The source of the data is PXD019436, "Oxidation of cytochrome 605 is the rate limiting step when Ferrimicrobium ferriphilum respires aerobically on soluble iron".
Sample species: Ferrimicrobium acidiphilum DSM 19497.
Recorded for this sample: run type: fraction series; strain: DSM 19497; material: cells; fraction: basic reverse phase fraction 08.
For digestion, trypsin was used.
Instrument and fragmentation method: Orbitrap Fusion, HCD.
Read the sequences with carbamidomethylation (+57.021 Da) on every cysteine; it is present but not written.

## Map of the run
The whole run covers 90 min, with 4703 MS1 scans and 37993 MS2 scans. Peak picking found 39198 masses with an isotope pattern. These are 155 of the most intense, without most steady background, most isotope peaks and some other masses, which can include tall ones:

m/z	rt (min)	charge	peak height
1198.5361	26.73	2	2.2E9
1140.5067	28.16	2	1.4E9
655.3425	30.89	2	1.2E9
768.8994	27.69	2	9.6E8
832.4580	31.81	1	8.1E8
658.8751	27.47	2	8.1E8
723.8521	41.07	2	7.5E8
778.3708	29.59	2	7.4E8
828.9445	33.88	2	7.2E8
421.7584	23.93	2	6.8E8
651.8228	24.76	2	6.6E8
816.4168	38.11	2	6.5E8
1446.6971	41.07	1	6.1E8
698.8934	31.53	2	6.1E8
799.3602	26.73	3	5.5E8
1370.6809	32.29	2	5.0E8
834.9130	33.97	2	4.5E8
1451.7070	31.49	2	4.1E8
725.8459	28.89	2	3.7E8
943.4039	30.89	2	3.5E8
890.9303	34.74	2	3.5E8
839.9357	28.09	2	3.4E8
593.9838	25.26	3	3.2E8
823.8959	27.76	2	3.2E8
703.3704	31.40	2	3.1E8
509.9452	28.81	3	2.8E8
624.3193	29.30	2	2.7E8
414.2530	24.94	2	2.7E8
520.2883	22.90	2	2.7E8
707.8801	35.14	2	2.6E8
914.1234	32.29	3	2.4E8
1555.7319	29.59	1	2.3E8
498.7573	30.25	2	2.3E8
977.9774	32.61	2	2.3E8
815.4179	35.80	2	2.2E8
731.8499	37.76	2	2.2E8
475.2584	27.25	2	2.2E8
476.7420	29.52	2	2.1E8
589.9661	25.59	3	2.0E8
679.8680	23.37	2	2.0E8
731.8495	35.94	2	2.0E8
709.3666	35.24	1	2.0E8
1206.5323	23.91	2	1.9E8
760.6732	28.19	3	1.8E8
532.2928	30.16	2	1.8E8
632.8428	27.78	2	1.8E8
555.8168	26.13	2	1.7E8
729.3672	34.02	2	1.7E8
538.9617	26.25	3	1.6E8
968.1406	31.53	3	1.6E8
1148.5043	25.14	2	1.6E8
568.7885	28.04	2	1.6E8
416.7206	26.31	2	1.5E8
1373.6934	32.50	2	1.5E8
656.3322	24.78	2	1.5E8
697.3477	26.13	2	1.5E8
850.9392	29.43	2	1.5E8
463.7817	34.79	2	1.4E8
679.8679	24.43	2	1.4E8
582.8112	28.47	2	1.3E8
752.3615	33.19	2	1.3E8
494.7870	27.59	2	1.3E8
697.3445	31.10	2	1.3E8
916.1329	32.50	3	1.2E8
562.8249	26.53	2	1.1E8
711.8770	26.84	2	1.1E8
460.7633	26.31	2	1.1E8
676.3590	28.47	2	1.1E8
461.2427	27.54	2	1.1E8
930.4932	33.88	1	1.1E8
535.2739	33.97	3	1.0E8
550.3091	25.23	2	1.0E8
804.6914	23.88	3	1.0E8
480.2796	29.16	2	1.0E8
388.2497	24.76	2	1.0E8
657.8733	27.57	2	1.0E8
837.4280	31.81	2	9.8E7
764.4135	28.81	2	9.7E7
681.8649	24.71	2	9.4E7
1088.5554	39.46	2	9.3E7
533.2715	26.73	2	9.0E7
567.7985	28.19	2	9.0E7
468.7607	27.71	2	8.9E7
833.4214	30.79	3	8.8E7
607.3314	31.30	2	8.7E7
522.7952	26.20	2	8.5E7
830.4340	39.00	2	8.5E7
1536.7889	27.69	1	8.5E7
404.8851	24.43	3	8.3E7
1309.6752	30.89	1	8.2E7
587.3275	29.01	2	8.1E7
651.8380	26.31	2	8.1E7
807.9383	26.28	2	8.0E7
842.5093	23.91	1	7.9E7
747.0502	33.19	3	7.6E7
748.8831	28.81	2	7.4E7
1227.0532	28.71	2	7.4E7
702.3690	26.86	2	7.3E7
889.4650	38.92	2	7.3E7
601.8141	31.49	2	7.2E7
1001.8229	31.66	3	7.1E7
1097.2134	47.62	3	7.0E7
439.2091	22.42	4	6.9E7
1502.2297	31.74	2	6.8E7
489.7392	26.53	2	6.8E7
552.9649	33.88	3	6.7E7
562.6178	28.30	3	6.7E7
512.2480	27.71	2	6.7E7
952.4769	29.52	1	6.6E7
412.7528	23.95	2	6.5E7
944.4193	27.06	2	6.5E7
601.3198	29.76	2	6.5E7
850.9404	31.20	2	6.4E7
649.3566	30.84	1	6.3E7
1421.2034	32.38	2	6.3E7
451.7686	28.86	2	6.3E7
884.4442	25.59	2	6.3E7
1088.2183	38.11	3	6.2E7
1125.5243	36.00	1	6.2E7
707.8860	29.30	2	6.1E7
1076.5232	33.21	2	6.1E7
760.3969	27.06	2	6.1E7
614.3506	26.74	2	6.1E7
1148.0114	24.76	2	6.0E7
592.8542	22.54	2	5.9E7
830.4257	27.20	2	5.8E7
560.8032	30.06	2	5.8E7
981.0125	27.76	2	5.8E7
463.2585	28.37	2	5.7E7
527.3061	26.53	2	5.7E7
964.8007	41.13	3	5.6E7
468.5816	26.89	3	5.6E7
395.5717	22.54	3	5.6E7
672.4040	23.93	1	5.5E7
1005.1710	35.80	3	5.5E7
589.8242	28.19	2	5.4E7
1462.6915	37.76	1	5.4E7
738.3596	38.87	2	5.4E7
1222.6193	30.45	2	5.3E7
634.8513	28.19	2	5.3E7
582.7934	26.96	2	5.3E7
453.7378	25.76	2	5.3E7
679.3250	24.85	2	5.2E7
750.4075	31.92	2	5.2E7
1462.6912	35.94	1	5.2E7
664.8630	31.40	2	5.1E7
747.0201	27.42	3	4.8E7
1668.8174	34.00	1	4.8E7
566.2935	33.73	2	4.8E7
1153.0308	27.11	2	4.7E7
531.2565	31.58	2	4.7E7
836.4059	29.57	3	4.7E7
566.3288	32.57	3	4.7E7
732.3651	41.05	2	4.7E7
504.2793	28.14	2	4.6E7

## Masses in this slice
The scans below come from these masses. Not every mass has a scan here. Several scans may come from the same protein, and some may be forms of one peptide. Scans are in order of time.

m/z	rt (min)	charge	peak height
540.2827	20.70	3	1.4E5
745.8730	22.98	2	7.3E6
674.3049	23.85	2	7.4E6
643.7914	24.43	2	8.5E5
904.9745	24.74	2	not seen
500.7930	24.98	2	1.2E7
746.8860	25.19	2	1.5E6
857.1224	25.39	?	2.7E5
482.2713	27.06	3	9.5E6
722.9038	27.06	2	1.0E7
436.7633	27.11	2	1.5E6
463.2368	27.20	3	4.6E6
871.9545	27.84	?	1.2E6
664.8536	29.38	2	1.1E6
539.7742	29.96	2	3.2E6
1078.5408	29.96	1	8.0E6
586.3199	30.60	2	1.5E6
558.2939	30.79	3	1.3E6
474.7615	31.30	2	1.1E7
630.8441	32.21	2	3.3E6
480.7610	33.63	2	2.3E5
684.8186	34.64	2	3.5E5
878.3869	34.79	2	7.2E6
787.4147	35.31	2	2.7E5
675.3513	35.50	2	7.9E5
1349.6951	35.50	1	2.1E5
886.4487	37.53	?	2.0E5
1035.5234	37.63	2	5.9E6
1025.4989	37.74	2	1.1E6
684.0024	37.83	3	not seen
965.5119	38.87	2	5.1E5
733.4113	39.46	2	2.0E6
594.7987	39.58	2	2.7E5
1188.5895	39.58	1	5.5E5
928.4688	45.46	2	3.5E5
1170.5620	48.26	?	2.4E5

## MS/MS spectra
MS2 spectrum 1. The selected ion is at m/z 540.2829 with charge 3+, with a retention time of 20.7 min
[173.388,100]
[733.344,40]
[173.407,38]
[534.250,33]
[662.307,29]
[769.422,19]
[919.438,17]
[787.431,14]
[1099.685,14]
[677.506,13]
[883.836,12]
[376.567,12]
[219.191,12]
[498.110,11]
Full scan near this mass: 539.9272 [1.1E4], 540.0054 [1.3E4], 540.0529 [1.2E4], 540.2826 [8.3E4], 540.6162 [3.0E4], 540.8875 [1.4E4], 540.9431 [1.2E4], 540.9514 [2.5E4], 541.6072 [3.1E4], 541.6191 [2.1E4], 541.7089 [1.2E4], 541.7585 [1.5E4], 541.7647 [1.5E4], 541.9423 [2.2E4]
Ranking:
1) KVTGNLSSVAQQCAR	highly likely
Peak identities:
y4 534.250
y5 662.307
y6 733.344
y8 919.438
b8 787.431
b8-H2O 769.422

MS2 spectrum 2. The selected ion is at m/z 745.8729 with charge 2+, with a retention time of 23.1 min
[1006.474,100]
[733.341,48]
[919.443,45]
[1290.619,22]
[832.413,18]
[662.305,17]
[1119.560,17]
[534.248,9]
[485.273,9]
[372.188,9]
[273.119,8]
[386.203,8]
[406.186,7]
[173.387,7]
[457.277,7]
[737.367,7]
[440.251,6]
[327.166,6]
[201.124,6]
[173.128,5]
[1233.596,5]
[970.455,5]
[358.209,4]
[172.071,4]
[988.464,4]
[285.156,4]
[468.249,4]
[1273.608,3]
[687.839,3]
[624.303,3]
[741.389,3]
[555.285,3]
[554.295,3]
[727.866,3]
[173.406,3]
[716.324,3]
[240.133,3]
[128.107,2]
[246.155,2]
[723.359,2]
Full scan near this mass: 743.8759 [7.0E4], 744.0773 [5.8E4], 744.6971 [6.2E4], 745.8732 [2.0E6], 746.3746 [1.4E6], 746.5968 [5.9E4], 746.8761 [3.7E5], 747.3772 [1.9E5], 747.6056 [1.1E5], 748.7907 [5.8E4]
Relative to scan 1, the neutral mass is about 128.10 Da lighter. The peaks in common include that scan's y4, y5, y6 and y8.
Ranking:
1) VTGNLSSVAQQCAR	almost certain
Peak identities:
y2 246.155
y3 406.186
y4 534.248
y5 662.305
y6 733.341
y7 832.413
y8 919.443
y9 1006.474
y10 1119.560
y11 1233.596
y12 1290.619
b2 201.124
b4 372.188
b5 485.273
y9-H2O 988.464
b3-H2O 240.133
b5-NH3 468.249
b6-H2O 554.295
a2 173.128
a5 457.277
precursor-NH3++ 737.367
internal-GN 172.071
internal-TGN 273.119
internal-GNL 285.156
internal-TGNL 386.203

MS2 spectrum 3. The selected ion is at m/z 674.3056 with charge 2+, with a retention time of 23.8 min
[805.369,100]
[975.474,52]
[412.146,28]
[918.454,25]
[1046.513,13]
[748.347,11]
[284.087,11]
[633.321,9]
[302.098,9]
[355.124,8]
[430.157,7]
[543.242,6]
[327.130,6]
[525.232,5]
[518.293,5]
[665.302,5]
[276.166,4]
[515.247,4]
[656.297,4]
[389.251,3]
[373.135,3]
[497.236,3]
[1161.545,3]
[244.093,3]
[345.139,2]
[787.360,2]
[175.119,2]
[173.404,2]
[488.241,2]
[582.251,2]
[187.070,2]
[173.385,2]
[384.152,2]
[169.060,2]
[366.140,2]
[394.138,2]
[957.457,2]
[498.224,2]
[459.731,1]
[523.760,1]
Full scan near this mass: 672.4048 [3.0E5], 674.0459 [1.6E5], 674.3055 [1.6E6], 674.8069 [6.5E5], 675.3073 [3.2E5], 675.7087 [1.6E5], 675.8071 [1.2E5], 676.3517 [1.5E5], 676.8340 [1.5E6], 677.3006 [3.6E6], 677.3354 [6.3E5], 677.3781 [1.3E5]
Ranking:
1) EGDAGLGDDEITR	almost certain
Peak identities:
y1 175.119
y2 276.166
y3 389.251
y4 518.293
y5 633.321
y6 748.347
y7 805.369
y8 918.454
y8++ 459.731
y9 975.474
y9++ 488.241
y10 1046.513
y10++ 523.760
y11 1161.545
b2 187.070
b3 302.098
b4 373.135
b5 430.157
b6 543.242
y7-H2O 787.360
y9-H2O 957.457
y10-NH3++ 515.247
b2-H2O 169.060
b3-H2O 284.087
b4-H2O 355.124
b5-H2O 412.146
b6-H2O 525.232
b7-H2O 582.251
a4 345.139
precursor-H2O++ 665.302
internal-GDA 244.093

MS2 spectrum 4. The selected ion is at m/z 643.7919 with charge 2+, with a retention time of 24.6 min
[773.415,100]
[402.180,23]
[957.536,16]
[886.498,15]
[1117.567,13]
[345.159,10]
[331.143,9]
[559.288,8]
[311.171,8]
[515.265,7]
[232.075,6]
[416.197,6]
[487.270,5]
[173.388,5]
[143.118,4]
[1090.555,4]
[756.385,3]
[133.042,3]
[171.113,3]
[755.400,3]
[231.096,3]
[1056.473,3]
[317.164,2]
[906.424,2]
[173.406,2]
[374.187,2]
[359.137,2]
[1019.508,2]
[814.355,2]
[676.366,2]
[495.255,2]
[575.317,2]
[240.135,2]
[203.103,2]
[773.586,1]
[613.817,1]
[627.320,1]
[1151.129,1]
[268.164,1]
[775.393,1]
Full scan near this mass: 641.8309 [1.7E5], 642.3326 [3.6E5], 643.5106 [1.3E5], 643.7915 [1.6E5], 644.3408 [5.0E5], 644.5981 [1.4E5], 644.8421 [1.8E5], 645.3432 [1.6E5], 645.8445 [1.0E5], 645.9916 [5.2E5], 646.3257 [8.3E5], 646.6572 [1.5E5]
Ranking: unidentified
A peptide near this m/z would explain some peaks: AVCAIPTNSLNK (2+), giving b2 171.113, b3 331.143, b4 402.180, b5 515.265, y5 575.317, y6 676.366, y7 773.415, y8 886.498, y9 957.536, y10 1117.567

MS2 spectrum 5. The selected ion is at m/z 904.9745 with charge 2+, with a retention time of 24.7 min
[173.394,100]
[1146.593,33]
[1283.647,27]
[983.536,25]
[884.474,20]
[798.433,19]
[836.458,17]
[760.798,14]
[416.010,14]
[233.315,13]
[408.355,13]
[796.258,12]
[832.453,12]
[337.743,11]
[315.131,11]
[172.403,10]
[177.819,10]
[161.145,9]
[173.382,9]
Ranking:
1) VNAQLHYVGGAPEVAQR	highly likely
Peak identities:
y9 884.474
y10 983.536
y11 1146.593
y12 1283.647
y15++ 798.433

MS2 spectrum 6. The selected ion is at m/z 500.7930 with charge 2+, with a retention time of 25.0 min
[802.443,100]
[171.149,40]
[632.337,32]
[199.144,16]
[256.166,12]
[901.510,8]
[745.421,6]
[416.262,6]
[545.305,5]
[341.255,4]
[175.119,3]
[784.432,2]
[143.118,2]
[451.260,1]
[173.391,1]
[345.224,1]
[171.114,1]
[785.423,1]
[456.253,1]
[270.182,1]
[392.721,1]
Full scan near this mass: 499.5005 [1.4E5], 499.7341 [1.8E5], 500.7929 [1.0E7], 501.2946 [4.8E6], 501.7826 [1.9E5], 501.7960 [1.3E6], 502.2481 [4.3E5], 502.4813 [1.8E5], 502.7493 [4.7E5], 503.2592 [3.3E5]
Ranking:
1) VVGLSEAAVR	almost certain
Peak identities:
y1 175.119
y3 345.224
y4 416.262
y5 545.305
y6 632.337
y7 745.421
y8 802.443
y9 901.510
y9++ 451.260
b2 199.144
b3 256.166
y8-H2O 784.432
y8-NH3 785.423
y8-H2O++ 392.721
a2 171.149
internal-GL-CO 143.118
internal-GL 171.114
internal-VGL 270.182

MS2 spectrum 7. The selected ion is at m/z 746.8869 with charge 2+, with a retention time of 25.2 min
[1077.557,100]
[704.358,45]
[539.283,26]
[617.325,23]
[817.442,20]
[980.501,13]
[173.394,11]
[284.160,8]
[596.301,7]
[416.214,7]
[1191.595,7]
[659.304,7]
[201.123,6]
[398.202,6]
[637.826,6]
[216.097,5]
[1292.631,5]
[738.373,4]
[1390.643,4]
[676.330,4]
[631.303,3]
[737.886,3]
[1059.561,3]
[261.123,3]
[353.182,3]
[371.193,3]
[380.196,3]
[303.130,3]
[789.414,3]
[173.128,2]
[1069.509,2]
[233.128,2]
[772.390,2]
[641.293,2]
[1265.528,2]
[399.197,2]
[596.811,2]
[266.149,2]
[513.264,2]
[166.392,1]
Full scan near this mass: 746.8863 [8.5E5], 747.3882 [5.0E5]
Ranking:
1) LSTNPYLSPSSAQK	almost certain
Peak identities:
y6 617.325
y7 704.358
y8 817.442
y9 980.501
y10 1077.557
y10++ 539.283
y11 1191.595
y11++ 596.301
b2 201.123
b4 416.214
b5 513.264
b6 676.330
b7 789.414
y12-H2O++ 637.826
b3-H2O 284.160
b4-H2O 398.202
b6-NH3 659.304
b7-NH3 772.390
a2 173.128
precursor-H2O++ 737.886
precursor-NH3++ 738.373
internal-TN 216.097
internal-PY-CO 233.128
internal-PY 261.123
internal-STN 303.130

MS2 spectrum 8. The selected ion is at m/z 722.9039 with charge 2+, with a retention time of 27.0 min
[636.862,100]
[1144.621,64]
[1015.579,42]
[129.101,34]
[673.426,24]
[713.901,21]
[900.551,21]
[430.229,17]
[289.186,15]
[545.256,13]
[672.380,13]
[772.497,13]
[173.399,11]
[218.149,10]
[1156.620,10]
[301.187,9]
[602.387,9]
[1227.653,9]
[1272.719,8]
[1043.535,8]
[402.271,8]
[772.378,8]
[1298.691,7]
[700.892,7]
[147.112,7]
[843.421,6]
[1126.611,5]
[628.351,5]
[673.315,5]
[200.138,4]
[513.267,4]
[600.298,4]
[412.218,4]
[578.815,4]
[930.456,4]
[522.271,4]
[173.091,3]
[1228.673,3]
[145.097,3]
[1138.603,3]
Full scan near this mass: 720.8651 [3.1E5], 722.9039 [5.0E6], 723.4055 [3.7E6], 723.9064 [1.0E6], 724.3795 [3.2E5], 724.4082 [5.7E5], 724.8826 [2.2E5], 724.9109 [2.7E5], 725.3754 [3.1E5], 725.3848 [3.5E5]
Ranking:
1) TAKEN(deam)QVASLLAAK	almost certain
Peak identities:
y1 147.112
y2 218.149
y3 289.186
y4 402.271
y6 602.387
y7 673.426
y8 772.497
y9 900.551
y10 1015.579
y11 1144.621
y12 1272.719
y12++ 636.862
y13++ 672.380
b2 173.091
b3 301.187
b4 430.229
b5 545.256
b6 673.315
b7 772.378
b8 843.421
b9 930.456
b10 1043.535
b10++ 522.271
b11 1156.620
b11++ 578.815
b12 1227.653
b13 1298.691
y1-H2O 129.101
y2-H2O 200.138
y11-H2O 1126.611
y12-NH3++ 628.351
b4-H2O 412.218
b10-H2O++ 513.267
b11-H2O 1138.603
a2 145.097
precursor-H2O++ 713.901

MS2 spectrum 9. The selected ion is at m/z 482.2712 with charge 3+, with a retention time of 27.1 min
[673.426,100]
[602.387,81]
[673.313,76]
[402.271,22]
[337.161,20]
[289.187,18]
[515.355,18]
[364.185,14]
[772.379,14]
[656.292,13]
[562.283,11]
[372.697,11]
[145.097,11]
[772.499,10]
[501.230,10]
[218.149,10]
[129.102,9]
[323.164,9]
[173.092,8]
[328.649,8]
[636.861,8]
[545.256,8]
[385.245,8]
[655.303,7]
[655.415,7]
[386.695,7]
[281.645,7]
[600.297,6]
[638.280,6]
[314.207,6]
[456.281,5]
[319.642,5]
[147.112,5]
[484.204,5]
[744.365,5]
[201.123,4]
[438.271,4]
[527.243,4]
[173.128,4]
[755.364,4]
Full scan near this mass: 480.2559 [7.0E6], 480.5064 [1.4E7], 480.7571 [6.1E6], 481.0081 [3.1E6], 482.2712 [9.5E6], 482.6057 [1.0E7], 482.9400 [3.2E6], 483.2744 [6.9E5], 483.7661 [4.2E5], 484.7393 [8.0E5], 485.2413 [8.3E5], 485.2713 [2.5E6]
Same neutral mass as scan 8, in a different charge state and at about the same time. Shared peaks include scan 8's y1, y2, y3, y4, y6, y7, y8 and y12++.
Ranking:
1) TAKEN(deam)QVASLLAAK	highly likely
Peak identities:
y1 147.112
y2 218.149
y3 289.187
y3++ 145.097
y4 402.271
y5 515.355
y6 602.387
y7 673.426
y8 772.499
y12++ 636.861
b2 173.092
b5 545.256
b6 673.313
b6++ 337.161
b7 772.379
b7++ 386.695
y1-H2O 129.102
y2-NH3 201.123
y4-NH3 385.245
y7-H2O 655.415
b5-H2O 527.243
b6-H2O 655.303
b6-NH3 656.292
b6-NH3++ 328.649
internal-SLL 314.207
internal-KEN(deam)Q 501.230

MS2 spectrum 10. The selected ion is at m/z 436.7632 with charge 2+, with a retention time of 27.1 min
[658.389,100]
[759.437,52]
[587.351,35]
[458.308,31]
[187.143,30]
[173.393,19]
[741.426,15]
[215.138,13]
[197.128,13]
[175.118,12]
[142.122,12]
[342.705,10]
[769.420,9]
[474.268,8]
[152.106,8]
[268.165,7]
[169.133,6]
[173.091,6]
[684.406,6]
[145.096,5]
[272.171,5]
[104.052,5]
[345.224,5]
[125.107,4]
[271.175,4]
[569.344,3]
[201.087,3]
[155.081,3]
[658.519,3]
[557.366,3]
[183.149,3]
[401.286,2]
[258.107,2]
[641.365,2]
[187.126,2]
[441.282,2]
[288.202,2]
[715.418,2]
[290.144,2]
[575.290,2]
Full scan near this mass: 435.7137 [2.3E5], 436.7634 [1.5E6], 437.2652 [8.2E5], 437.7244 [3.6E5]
Ranking:
1) LTAEGLIR	almost certain
Peak identities:
y1 175.118
y2 288.202
y3 401.286
y4 458.308
y5 587.351
y6 658.389
y7 759.437
b2 215.138
y2-NH3 271.175
y4-NH3 441.282
y5-H2O 569.344
y6-NH3 641.365
y7-H2O 741.426
b2-H2O 197.128
b3-H2O 268.165
a2 187.143
internal-TA-CO 145.096
internal-TA-H2O 155.081
internal-TA 173.091
internal-AE 201.087
internal-AEG 258.107

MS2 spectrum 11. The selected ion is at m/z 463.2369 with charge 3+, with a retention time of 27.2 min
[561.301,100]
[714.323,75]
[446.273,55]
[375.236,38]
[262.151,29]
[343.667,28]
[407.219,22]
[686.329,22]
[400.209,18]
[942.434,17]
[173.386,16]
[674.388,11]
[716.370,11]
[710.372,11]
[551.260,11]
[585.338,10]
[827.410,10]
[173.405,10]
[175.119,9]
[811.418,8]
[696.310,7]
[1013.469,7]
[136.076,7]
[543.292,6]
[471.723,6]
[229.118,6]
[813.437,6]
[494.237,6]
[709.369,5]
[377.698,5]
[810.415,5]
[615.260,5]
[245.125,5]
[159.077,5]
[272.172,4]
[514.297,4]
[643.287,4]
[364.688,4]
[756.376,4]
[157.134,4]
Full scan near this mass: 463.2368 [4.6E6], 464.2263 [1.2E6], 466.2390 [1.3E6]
Ranking:
1) AGVHEGYLDALSR	almost certain
Peak identities:
y1 175.119
y2 262.151
y3 375.236
y4 446.273
y5 561.301
y6 674.388
b5 494.237
b6 551.260
b7 714.323
b8 827.410
b9 942.434
b9++ 471.723
b10 1013.469
y2-NH3 245.125
y5-H2O 543.292
b7-H2O 696.310
a7 686.329
internal-LD 229.118
imm. Y 136.076

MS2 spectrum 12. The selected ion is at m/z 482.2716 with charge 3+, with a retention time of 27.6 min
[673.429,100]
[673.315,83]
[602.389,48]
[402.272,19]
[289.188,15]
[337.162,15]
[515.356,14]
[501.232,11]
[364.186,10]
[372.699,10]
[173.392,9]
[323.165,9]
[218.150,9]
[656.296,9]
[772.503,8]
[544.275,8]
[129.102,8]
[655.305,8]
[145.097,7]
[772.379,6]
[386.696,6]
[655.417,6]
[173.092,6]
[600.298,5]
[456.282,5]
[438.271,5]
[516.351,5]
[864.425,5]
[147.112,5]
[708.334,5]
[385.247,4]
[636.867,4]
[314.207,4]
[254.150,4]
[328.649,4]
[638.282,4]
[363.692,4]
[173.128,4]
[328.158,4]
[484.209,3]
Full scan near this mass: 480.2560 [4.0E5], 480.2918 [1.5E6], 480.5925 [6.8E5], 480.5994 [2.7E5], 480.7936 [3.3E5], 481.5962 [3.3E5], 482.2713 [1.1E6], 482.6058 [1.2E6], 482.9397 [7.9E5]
Same neutral mass as scan 8, in a different charge state. A modification may sit on another residue here, which would move the fragments between the two sites. Recurring here: scan 8's y1, y2, y3, y4, y6, y7, y8 and y12++.
Ranking:
1) TAKENQ(deam)VASLLAAK	highly likely
2) TAKEN(deam)QVASLLAAK	less likely
Localization is not certain.
Peak identities (top candidate):
y1 147.112
y2 218.150
y3 289.188
y3++ 145.097
y4 402.272
y5 515.356
y6 602.389
y7 673.429
y8 772.503
y12++ 636.867
b2 173.092
b5 544.275
b6 673.315
b6++ 337.162
b7 772.379
b7++ 386.696
y1-H2O 129.102
y4-NH3 385.247
y7-H2O 655.417
b6-H2O 655.305
b6-NH3 656.296
b6-H2O++ 328.158
b6-NH3++ 328.649
internal-SLL 314.207
internal-KENQ(deam) 501.232

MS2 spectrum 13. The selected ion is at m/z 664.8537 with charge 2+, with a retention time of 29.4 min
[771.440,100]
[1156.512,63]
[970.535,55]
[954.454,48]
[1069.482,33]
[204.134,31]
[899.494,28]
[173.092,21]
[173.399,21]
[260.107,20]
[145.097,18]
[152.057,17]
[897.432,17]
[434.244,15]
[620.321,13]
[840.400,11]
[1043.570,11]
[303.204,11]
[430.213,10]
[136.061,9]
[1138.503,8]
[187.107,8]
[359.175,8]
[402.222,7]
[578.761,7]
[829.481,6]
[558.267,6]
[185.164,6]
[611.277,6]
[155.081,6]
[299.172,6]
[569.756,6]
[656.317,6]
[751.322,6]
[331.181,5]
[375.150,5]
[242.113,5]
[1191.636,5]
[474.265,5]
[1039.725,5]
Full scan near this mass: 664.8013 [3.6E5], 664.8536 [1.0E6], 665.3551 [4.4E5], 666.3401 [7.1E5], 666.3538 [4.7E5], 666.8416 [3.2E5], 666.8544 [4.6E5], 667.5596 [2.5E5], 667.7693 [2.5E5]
Ranking:
1) GAMVAQPSIGELR	highly likely
Peak identities:
y4 474.265
y7 771.440
y8 899.494
y9 970.535
b3 260.107
b4 359.175
b5 430.213
b6 558.267
a4 331.181
internal-VAQ 299.172

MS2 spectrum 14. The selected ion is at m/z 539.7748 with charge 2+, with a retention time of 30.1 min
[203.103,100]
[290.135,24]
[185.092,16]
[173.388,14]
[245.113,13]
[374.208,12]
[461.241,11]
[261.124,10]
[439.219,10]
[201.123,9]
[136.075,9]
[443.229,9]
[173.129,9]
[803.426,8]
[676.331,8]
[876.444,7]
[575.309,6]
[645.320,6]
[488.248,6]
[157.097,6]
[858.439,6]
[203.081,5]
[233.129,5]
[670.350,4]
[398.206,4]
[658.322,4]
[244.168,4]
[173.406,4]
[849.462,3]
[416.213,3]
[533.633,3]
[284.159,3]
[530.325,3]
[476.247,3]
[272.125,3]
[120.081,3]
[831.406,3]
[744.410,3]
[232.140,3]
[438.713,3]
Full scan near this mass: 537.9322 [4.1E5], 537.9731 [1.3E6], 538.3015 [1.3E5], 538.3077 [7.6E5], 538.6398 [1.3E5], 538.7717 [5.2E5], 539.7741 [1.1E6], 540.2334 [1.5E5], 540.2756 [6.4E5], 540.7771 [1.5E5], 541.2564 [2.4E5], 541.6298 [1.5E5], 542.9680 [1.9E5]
Relative to scan 7, the neutral mass is about 414.22 Da lighter. Shared peaks include that scan's b2, b4 and b6. Shifted by that mass: that scan's y6 to 203.103 (y2 here), y7 to 290.135 (y3 here).
Ranking:
1) LSTNPYLSPS	almost certain
Peak identities:
y2 203.103
y3 290.135
b2 201.123
b4 416.213
b6 676.331
b8 876.444
y2-H2O 185.092
y3-H2O 272.125
y6-H2O 645.320
b3-H2O 284.159
b4-H2O 398.206
b6-H2O 658.322
b8-H2O 858.439
a2 173.129
internal-PY-CO 233.129
internal-PY 261.124
internal-PYL 374.208
internal-PYLS 461.241
internal-NPYL 488.248
imm. Y 136.075

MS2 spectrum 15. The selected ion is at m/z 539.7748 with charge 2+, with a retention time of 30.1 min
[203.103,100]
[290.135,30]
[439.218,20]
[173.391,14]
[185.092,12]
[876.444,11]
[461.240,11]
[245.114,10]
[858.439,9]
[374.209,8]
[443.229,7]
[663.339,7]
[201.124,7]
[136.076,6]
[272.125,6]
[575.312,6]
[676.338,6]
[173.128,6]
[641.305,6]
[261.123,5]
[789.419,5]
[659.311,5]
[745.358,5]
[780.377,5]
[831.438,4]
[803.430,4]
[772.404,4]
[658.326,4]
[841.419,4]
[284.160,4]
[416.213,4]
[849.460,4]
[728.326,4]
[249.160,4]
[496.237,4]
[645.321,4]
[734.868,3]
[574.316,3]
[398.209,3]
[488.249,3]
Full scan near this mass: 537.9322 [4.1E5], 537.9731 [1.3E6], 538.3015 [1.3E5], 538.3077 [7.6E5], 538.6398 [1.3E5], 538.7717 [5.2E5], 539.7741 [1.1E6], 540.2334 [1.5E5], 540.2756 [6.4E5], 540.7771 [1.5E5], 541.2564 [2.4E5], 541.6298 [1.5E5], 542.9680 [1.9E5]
Same precursor as scan 14 and at about the same time. Recurring here: that scan's b2, b4, b6, b8, y2 and y3.
Ranking:
1) LSTNPYLSPS	almost certain
Peak identities:
y2 203.103
y3 290.135
y6 663.339
b2 201.124
b4 416.213
b6 676.338
b7 789.419
b8 876.444
y2-H2O 185.092
y3-H2O 272.125
y6-H2O 645.321
b3-H2O 284.160
b4-H2O 398.209
b5-NH3 496.237
b6-H2O 658.326
b6-NH3 659.311
b8-H2O 858.439
a2 173.128
internal-PY 261.123
internal-PYL 374.209
internal-PYLS 461.240
internal-NPYL 488.249
imm. Y 136.076

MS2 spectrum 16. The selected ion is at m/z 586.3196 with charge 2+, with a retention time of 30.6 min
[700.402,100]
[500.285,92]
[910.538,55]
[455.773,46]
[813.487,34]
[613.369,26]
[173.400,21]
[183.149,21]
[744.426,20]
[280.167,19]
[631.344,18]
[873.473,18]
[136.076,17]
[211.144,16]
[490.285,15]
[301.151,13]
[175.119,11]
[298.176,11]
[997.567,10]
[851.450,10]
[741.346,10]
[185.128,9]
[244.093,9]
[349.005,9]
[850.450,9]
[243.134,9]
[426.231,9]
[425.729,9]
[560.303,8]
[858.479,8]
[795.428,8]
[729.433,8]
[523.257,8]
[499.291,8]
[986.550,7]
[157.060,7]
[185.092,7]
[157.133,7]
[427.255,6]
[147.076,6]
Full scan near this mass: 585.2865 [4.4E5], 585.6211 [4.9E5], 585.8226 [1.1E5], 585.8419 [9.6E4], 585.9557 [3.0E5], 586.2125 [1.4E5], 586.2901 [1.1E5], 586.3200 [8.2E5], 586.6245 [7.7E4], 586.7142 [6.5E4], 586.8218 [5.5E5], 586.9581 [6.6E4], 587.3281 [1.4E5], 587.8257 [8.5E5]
Ranking:
1) SSSPLSIPIDR	almost certain
Peak identities:
y1 175.119
y4 500.285
y5 613.369
y6 700.402
y7 813.487
y8 910.538
y8++ 455.773
y9 997.567
y9++ 499.291
y9-H2O++ 490.285
b2-H2O 157.060
b3-H2O 244.093
a2 147.076
internal-PL-CO 183.149
internal-SP 185.092
internal-PL 211.144
internal-SPL-H2O 280.167
internal-SPL 298.176

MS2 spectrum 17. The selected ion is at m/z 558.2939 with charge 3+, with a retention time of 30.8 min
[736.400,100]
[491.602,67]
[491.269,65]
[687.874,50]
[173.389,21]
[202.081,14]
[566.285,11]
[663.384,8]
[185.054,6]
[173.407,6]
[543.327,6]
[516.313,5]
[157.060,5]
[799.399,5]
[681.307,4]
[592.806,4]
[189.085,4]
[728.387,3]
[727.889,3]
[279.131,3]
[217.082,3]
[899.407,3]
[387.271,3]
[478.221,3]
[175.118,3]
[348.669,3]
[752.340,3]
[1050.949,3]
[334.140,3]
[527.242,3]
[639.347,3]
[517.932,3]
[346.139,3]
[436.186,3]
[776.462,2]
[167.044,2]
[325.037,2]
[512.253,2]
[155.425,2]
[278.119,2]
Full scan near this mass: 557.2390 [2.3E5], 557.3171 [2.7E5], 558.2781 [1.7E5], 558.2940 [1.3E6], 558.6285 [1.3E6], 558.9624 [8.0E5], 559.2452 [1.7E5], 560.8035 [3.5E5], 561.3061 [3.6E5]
Ranking:
1) SNPPSREQ(deam)IFQ(deam)VIR	highly likely
Peak identities:
y1 175.118
y3 387.271
y4 516.313
y5 663.384
y6 776.462
y10++ 639.347
y11++ 687.874
y12++ 736.400
y12+++ 491.269
b2 202.081
y12-NH3++ 727.889
b2-NH3 185.054
y12+++ isotope 491.602
y12-NH3++ isotope 728.387

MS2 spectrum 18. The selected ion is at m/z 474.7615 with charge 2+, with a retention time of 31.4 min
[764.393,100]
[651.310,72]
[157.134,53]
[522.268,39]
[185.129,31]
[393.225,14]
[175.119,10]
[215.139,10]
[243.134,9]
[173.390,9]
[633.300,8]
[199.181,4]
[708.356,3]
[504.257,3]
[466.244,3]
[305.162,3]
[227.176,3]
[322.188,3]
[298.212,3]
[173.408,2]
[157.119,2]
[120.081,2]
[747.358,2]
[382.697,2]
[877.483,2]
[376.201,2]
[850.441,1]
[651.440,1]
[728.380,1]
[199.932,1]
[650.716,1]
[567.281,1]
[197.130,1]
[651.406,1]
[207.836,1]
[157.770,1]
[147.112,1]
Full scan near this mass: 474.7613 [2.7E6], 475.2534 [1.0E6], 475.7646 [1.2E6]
Ranking:
1) ALLEEAFR	almost certain
Peak identities:
y1 175.119
y2 322.188
y3 393.225
y4 522.268
y5 651.310
y6 764.393
y6++ 382.697
y7 877.483
b2 185.129
b3 298.212
y2-NH3 305.162
y3-NH3 376.201
y4-H2O 504.257
y5-H2O 633.300
a2 157.134
precursor-NH3++ 466.244
internal-LL-CO 199.181
internal-LE-CO 215.139
internal-LL 227.176
internal-LE 243.134
imm. F 120.081

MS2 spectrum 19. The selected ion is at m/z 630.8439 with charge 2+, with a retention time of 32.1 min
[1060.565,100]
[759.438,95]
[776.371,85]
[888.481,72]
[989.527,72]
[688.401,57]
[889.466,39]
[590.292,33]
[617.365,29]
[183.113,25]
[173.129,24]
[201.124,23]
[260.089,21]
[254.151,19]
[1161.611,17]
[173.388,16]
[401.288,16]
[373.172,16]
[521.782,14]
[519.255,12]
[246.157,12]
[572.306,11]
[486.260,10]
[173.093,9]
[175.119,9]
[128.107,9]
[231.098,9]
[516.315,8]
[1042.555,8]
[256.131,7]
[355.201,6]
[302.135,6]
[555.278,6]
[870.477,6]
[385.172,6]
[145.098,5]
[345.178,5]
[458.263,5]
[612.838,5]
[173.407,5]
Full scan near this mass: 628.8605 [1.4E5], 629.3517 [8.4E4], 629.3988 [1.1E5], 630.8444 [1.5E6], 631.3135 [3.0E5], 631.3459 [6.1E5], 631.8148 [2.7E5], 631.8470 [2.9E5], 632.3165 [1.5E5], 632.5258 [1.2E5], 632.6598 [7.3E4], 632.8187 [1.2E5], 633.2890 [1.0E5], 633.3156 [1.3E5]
Ranking:
1) VTATEAATDLLR	almost certain
Peak identities:
y1 175.119
y3 401.288
y4 516.315
y5 617.365
y6 688.401
y7 759.438
y8 888.481
y9 989.527
y10 1060.565
y11 1161.611
b2 201.124
y8-H2O 870.477
y9-H2O++ 486.260
y10-H2O 1042.555
y10-H2O++ 521.782
y11-H2O++ 572.306
b2-H2O 183.113
b3-H2O 254.151
b4-H2O 355.201
b6-H2O 555.278
a2 173.129
internal-TA-CO 145.098
internal-TA 173.093
internal-TE 231.098
internal-ATE 302.135
Apparently also in the isolation window: SGDLLWAASDAR (2+), giving y2 246.157, b3 260.089, b4 373.172, y5 519.255, y6 590.292, y7 776.371

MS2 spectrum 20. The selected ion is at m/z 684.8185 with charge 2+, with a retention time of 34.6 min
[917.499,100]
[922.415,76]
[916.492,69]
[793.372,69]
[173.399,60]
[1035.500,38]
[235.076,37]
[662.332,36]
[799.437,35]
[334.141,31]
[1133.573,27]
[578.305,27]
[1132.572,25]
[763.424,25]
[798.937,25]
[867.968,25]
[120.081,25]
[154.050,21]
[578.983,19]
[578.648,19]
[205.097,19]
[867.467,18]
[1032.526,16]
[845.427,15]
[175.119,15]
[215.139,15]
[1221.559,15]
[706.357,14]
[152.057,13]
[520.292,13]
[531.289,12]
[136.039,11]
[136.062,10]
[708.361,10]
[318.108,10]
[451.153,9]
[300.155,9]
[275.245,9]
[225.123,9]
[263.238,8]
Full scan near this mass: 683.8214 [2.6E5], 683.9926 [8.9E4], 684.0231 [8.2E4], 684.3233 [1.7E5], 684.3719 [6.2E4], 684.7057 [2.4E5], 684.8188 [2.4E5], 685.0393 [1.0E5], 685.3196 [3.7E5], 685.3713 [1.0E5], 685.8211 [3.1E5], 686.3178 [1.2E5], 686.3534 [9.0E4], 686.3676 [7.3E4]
Ranking:
1) FGELEMMEQVR	almost certain
Peak identities:
y1 175.119
y4 531.289
y5 662.332
y6 793.372
y7 922.415
y8 1035.500
y10 1221.559
b2 205.097
b3 334.141
internal-GEL 300.155
imm. F 120.081
Apparently also in the isolation window: SM(ox)TDPIADMLTR (2+), giving b2 235.076, b4 451.153, y4 520.292, y6 706.357, y8 916.492, y10 1132.572

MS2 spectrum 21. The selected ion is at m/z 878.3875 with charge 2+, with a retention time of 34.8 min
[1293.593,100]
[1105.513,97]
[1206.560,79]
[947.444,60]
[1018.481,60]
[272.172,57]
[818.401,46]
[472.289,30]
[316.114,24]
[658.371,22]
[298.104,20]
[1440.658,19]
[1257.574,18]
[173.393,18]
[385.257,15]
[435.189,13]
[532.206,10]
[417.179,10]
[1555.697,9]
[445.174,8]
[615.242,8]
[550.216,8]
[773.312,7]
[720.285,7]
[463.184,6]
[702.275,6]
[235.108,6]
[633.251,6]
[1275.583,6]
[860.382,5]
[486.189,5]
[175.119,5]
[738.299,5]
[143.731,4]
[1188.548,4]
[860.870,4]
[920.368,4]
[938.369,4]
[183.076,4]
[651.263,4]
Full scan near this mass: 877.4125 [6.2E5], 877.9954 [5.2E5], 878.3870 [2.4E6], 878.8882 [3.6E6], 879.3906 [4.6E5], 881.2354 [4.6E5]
Ranking:
1) Q(deam)ADFSTSAECWSLPR	almost certain
Peak identities:
y1 175.119
y2 272.172
y3 385.257
y4 472.289
y5 658.371
y6 818.401
y7 947.444
y8 1018.481
y9 1105.513
y10 1206.560
y11 1293.593
y12 1440.658
y13 1555.697
b3 316.114
b4 463.184
b5 550.216
b6 651.263
b7 738.299
b9 938.369
y10-H2O 1188.548
y11-H2O 1275.583
b2-H2O 183.076
b3-H2O 298.104
b4-H2O 445.174
b5-H2O 532.206
b6-H2O 633.251
b7-H2O 720.285
b9-H2O 920.368
a4 435.189
internal-FS 235.108

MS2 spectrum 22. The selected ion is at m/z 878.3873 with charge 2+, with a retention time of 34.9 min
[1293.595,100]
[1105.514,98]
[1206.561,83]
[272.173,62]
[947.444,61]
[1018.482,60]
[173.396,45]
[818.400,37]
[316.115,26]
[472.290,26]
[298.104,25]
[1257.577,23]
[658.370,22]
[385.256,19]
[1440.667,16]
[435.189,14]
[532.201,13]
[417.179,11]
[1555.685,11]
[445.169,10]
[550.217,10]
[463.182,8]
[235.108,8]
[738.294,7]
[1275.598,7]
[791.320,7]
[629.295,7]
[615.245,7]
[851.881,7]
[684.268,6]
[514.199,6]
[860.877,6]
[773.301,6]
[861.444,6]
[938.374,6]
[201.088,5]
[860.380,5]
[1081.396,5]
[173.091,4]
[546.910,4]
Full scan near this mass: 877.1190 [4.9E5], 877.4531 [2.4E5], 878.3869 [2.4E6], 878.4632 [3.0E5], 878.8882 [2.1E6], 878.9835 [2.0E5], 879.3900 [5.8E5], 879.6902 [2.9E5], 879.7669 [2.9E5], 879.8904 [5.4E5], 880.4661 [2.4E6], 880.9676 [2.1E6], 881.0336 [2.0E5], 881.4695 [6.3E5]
Same precursor as scan 21 and at about the same time. The peaks in common include that scan's y6, y7, y8, y9, y10, y11, y12 and y13.
Ranking:
1) Q(deam)ADFSTSAECWSLPR	almost certain
Peak identities:
y2 272.173
y3 385.256
y4 472.290
y5 658.370
y6 818.400
y7 947.444
y8 1018.482
y9 1105.514
y10 1206.561
y11 1293.595
y12 1440.667
y13 1555.685
b2 201.088
b3 316.115
b4 463.182
b5 550.217
b7 738.294
b9 938.374
b3-H2O 298.104
b4-H2O 445.169
b5-H2O 532.201
b8-H2O 791.320
a2 173.091
a4 435.189
internal-FS 235.108

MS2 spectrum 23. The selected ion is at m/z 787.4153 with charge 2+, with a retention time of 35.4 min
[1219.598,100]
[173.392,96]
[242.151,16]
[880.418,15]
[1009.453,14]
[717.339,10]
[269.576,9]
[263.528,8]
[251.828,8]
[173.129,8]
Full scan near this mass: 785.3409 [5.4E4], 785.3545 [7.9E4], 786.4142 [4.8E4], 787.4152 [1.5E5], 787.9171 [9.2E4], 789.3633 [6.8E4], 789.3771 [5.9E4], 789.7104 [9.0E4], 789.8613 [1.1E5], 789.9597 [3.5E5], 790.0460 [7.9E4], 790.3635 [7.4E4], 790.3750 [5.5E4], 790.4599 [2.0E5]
Ranking:
1) AGIIPLEYGEVGQ(deam)AR	more likely than not
Peak identities:
y8 880.418
y9 1009.453
y11 1219.598
b3 242.151

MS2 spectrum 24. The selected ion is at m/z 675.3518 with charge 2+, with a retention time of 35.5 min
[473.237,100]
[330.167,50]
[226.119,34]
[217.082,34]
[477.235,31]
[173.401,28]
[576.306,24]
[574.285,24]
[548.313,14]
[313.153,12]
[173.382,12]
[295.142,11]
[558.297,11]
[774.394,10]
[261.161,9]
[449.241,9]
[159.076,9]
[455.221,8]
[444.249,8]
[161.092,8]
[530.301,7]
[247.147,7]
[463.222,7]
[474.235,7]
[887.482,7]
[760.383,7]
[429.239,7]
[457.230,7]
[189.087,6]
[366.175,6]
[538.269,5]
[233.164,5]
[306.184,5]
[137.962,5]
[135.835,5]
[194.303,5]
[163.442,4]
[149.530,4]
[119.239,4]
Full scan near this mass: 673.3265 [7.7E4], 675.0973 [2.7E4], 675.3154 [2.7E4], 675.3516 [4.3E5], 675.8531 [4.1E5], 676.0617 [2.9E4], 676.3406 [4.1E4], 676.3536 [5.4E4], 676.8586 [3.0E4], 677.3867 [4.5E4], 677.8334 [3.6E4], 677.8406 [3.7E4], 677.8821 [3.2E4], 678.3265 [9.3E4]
Ranking:
1) SEIFVVTTPQSAA	almost certain
Peak identities:
y2 161.092
y5 473.237
y6 574.285
y8 774.394
b2 217.082
b3 330.167
b4 477.235
b5 576.306
y5-H2O 455.221
b5-H2O 558.297
a2 189.087
a4 449.241
a5 548.313
internal-SA 159.076
internal-PQ 226.119
internal-IF-CO 233.164
internal-FV 247.147
internal-IF 261.161
internal-PQS-H2O 295.142
internal-PQS 313.153

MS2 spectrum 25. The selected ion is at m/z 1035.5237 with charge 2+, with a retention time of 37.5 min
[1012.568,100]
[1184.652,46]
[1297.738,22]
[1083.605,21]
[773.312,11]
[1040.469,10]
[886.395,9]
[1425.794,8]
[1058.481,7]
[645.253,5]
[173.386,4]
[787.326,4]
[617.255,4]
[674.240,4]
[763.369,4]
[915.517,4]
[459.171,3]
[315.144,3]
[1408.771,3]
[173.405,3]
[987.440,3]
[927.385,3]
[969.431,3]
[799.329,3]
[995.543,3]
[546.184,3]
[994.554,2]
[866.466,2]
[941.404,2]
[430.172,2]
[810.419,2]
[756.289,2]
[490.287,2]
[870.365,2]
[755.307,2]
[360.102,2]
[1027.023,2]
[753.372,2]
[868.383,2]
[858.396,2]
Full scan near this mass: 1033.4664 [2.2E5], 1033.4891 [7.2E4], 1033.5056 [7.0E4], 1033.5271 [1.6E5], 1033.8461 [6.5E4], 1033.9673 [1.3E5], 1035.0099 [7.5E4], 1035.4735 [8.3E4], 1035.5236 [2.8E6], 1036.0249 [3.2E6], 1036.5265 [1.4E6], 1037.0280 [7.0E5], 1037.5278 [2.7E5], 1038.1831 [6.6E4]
Ranking:
1) VDEDWQITAPPNTLTELK	highly likely
Peak identities:
y4 490.287
y8 915.517
y9 1012.568
y10 1083.605
y11 1184.652
y12 1297.738
y13 1425.794
b4 459.171
b5 645.253
b6 773.312
b7 886.395
b8 987.440
b9 1058.481
y9-H2O 994.554
y9-NH3 995.543
y13-NH3 1408.771
b6-H2O 755.307
b6-NH3 756.289
b7-H2O 868.383
b8-H2O 969.431
b9-H2O 1040.469
a5 617.255
a7 858.396
internal-WQ 315.144
internal-DED 360.102
internal-DWQ 430.172
internal-DEDW 546.184

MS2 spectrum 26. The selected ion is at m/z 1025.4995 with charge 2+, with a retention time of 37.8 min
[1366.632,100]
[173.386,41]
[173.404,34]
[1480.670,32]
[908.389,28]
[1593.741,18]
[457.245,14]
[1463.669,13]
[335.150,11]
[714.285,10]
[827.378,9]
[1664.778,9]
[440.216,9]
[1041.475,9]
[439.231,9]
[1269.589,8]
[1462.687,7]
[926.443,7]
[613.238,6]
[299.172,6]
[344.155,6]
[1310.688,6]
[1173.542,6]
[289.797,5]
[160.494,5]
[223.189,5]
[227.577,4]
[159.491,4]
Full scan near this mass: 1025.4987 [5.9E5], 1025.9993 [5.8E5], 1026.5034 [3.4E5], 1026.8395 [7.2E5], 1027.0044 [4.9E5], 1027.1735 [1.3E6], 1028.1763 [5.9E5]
Ranking:
1) SAINALNPEVDVLTYDCR	almost certain
Peak identities:
y2 335.150
y4 613.238
y5 714.285
y6 827.378
y7 926.443
y8 1041.475
y10 1269.589
y11 1366.632
y12 1480.670
y13 1593.741
y14 1664.778
b5 457.245
y12-H2O 1462.687
y12-NH3 1463.669
b5-H2O 439.231
b5-NH3 440.216
internal-AIN 299.172

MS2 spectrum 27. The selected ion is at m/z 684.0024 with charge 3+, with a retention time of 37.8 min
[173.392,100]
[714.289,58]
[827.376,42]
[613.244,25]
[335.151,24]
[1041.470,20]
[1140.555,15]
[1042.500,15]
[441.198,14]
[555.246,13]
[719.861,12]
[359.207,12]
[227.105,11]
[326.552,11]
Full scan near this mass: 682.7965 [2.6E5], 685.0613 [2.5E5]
Same neutral mass as scan 26, in a different charge state and at about the same time. Recurring here: scan 26's y2, y4, y5, y6 and y8.
Ranking:
1) SAINALNPEVDVLTYDCR	highly likely
Peak identities:
y2 335.151
y4 613.244
y5 714.289
y6 827.376
y8 1041.470
internal-PE 227.105
internal-PEVD 441.198

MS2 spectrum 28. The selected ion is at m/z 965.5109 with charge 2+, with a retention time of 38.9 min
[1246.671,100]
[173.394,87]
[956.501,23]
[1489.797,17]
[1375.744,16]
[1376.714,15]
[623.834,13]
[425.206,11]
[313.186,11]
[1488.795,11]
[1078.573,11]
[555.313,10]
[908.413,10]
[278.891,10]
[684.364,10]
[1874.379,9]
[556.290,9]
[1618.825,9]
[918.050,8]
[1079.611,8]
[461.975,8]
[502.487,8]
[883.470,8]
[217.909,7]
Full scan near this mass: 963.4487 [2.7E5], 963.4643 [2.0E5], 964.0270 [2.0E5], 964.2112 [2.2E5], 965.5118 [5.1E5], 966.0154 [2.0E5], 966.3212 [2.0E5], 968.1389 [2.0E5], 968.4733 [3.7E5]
Ranking:
1) QALELEPAN(deam)EVAGYLLAK	more likely than not
Peak identities:
y10 1078.573
y12 1246.671
y12++ 623.834
y14 1488.795
b3 313.186
b5 555.313
b6 684.364
b4-NH3 425.206
precursor-H2O++ 956.501
y14 isotope 1489.797

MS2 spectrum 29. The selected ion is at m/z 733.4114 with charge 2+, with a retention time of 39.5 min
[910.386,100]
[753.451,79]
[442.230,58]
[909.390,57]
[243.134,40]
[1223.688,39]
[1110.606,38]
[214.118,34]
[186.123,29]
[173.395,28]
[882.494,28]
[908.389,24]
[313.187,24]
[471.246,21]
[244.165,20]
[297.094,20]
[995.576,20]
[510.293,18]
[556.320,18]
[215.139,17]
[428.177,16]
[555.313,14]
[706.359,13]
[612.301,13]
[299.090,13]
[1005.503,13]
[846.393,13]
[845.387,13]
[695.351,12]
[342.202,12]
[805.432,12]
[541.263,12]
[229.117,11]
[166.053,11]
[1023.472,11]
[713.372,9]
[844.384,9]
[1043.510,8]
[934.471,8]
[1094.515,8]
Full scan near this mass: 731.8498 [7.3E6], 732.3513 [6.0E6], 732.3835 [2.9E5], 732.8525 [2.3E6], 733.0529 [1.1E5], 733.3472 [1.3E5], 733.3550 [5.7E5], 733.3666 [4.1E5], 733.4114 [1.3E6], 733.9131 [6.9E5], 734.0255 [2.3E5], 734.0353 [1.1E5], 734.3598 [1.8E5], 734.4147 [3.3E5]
Ranking:
1) LELDLEPIAIDPK	almost certain
Peak identities:
y2 244.165
y7 753.451
y8 882.494
y9 995.576
y10 1110.606
y11 1223.688
b2 243.134
b4 471.246
b6 713.372
a2 215.139
internal-LDL 342.202
internal-PIAID 510.293

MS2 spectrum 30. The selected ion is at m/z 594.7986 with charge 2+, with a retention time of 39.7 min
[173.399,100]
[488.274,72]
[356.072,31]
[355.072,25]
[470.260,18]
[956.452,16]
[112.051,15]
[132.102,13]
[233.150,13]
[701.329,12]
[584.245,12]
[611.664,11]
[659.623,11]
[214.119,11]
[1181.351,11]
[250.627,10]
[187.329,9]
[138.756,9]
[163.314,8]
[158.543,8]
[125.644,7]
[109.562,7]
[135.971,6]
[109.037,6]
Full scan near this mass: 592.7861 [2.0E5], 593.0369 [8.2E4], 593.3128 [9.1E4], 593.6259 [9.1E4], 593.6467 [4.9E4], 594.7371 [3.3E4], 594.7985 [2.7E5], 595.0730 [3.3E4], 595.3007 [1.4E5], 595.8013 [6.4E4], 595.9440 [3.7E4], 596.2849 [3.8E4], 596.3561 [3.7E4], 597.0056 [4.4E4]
Ranking:
1) GGVSWDVPSATL	highly likely
Peak identities:
y1 132.102
y2 233.150
y5 488.274
b3 214.119
b7 701.329
b10 956.452
y5-H2O 470.260
b6-H2O 584.245

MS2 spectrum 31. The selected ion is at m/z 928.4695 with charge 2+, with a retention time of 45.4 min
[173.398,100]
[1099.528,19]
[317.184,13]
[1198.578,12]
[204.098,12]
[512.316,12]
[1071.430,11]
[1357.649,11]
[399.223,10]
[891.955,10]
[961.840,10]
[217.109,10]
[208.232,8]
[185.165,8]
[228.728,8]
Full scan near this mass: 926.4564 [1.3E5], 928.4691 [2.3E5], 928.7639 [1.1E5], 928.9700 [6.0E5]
Ranking:
1) LVDALEDLDDVQNVIAN	highly likely
Peak identities:
y2 204.098
y3 317.184
b4 399.223
b5 512.316
b10 1099.528
b11 1198.578
a2 185.165

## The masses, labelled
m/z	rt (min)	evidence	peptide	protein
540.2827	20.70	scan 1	KVTGNLSSVAQQCAR	asnC
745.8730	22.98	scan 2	VTGNLSSVAQQCAR	asnC
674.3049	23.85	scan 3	EGDAGLGDDEITR	trxA1
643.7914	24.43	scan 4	unknown	-
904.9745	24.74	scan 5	VNAQLHYVGGAPEVAQR	minD
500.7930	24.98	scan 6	VVGLSEAAVR	asnC
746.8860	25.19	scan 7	LSTNPYLSPSSAQK	DUF8094 domain-containing protein (A0A0D8FQL1)
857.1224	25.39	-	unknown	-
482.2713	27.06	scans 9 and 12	TAKENQ(deam)VASLLAAK (site uncertain)	secF
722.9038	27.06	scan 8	TAKEN(deam)QVASLLAAK	secF
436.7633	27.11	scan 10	LTAEGLIR	mcbR3
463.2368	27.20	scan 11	AGVHEGYLDALSR	Putative glutamine amidotransferasec (A0A0D8FS27)
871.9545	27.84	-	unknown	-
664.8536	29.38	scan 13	GAMVAQPSIGELR	mcbR3
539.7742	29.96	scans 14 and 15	LSTNPYLSPS	DUF8094 domain-containing protein (A0A0D8FQL1)
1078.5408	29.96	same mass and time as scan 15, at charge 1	LSTNPYLSPS	DUF8094 domain-containing protein (A0A0D8FQL1)
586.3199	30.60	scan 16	SSSPLSIPIDR	DUF8094 domain-containing protein (A0A0D8FQL1)
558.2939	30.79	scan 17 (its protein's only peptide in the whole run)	SNPPSREQ(deam)IFQ(deam)VIR	acpP1 (rests on one peptide)
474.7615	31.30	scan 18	ALLEEAFR	Putative glutamine amidotransferasec (A0A0D8FS27)
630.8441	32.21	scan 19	VTATEAATDLLR	mcbR3
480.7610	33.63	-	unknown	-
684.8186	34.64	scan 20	FGELEMMEQVR	Uncharacterized protein (A0A0D8FWR4)
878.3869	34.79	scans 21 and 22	Q(deam)ADFSTSAECWSLPR	DUF8094 domain-containing protein (A0A0D8FQL1)
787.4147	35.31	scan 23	AGIIPLEYGEVGQ(deam)AR (uncertain)	Uncharacterized protein (A0A0D8FWR4), if the peptide is right
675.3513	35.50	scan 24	SEIFVVTTPQSAA	minD
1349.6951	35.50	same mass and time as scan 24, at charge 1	SEIFVVTTPQSAA	minD
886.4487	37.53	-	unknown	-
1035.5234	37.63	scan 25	VDEDWQITAPPNTLTELK	Probable transcriptional regulatory protein FEAC_02710 (A0A0D8FY58)
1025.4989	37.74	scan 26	SAINALNPEVDVLTYDCR	moeZ
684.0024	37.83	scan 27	SAINALNPEVDVLTYDCR	moeZ
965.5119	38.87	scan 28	QALELEPAN(deam)EVAGYLLAK (uncertain)	trxA1, if the peptide is right
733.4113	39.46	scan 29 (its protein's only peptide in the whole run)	LELDLEPIAIDPK	iscR (rests on one peptide)
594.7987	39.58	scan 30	GGVSWDVPSATL	secF
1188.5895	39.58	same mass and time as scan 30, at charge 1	GGVSWDVPSATL	secF
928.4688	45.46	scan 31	LVDALEDLDDVQNVIAN	Probable transcriptional regulatory protein FEAC_02710 (A0A0D8FY58)
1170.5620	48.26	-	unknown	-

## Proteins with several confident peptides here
- Scans 1, 2 and 6: 3 peptides of Regulatory protein AsnC (asnC, A0A0D8FZ08). These scans cover residues 63-72 and 106-120 of its 183 residues.
- Scans 5 and 24: 2 peptides of Iron-sulfur cluster carrier protein (minD, A0A0D8FSW5). These scans cover residues 41-57 and 246-258 of its 371 residues.
- Scans 7, 14, 15, 16, 21 and 22: 4 peptides of DUF8094 domain-containing protein (FEAC_28360, A0A0D8FQL1). These scans cover residues 204-214 and 238-266 of its 378 residues.
- Scans 8, 9, 12 and 30: 2 peptides of Protein-export membrane protein SecF (secF, A0A0D8FY72). These scans cover residues 81-92 and 137-150 of its 365 residues.
- Scans 10, 13 and 19: 3 peptides of HTH-type transcriptional regulator McbR (mcbR3, A0A0D8FU66). These scans cover residues 30-41, 78-85 and 91-103 of its 246 residues.
- Scans 11 and 18: 2 peptides of Putative glutamine amidotransferasec (FEAC_25160, A0A0D8FS27). These scans cover residues 16-28 and 97-104 of its 230 residues.
- Scans 25 and 31: 2 peptides of Probable transcriptional regulatory protein FEAC_02710 (FEAC_02710, A0A0D8FY58). These scans cover residues 166-183 and 220-236 of its 249 residues.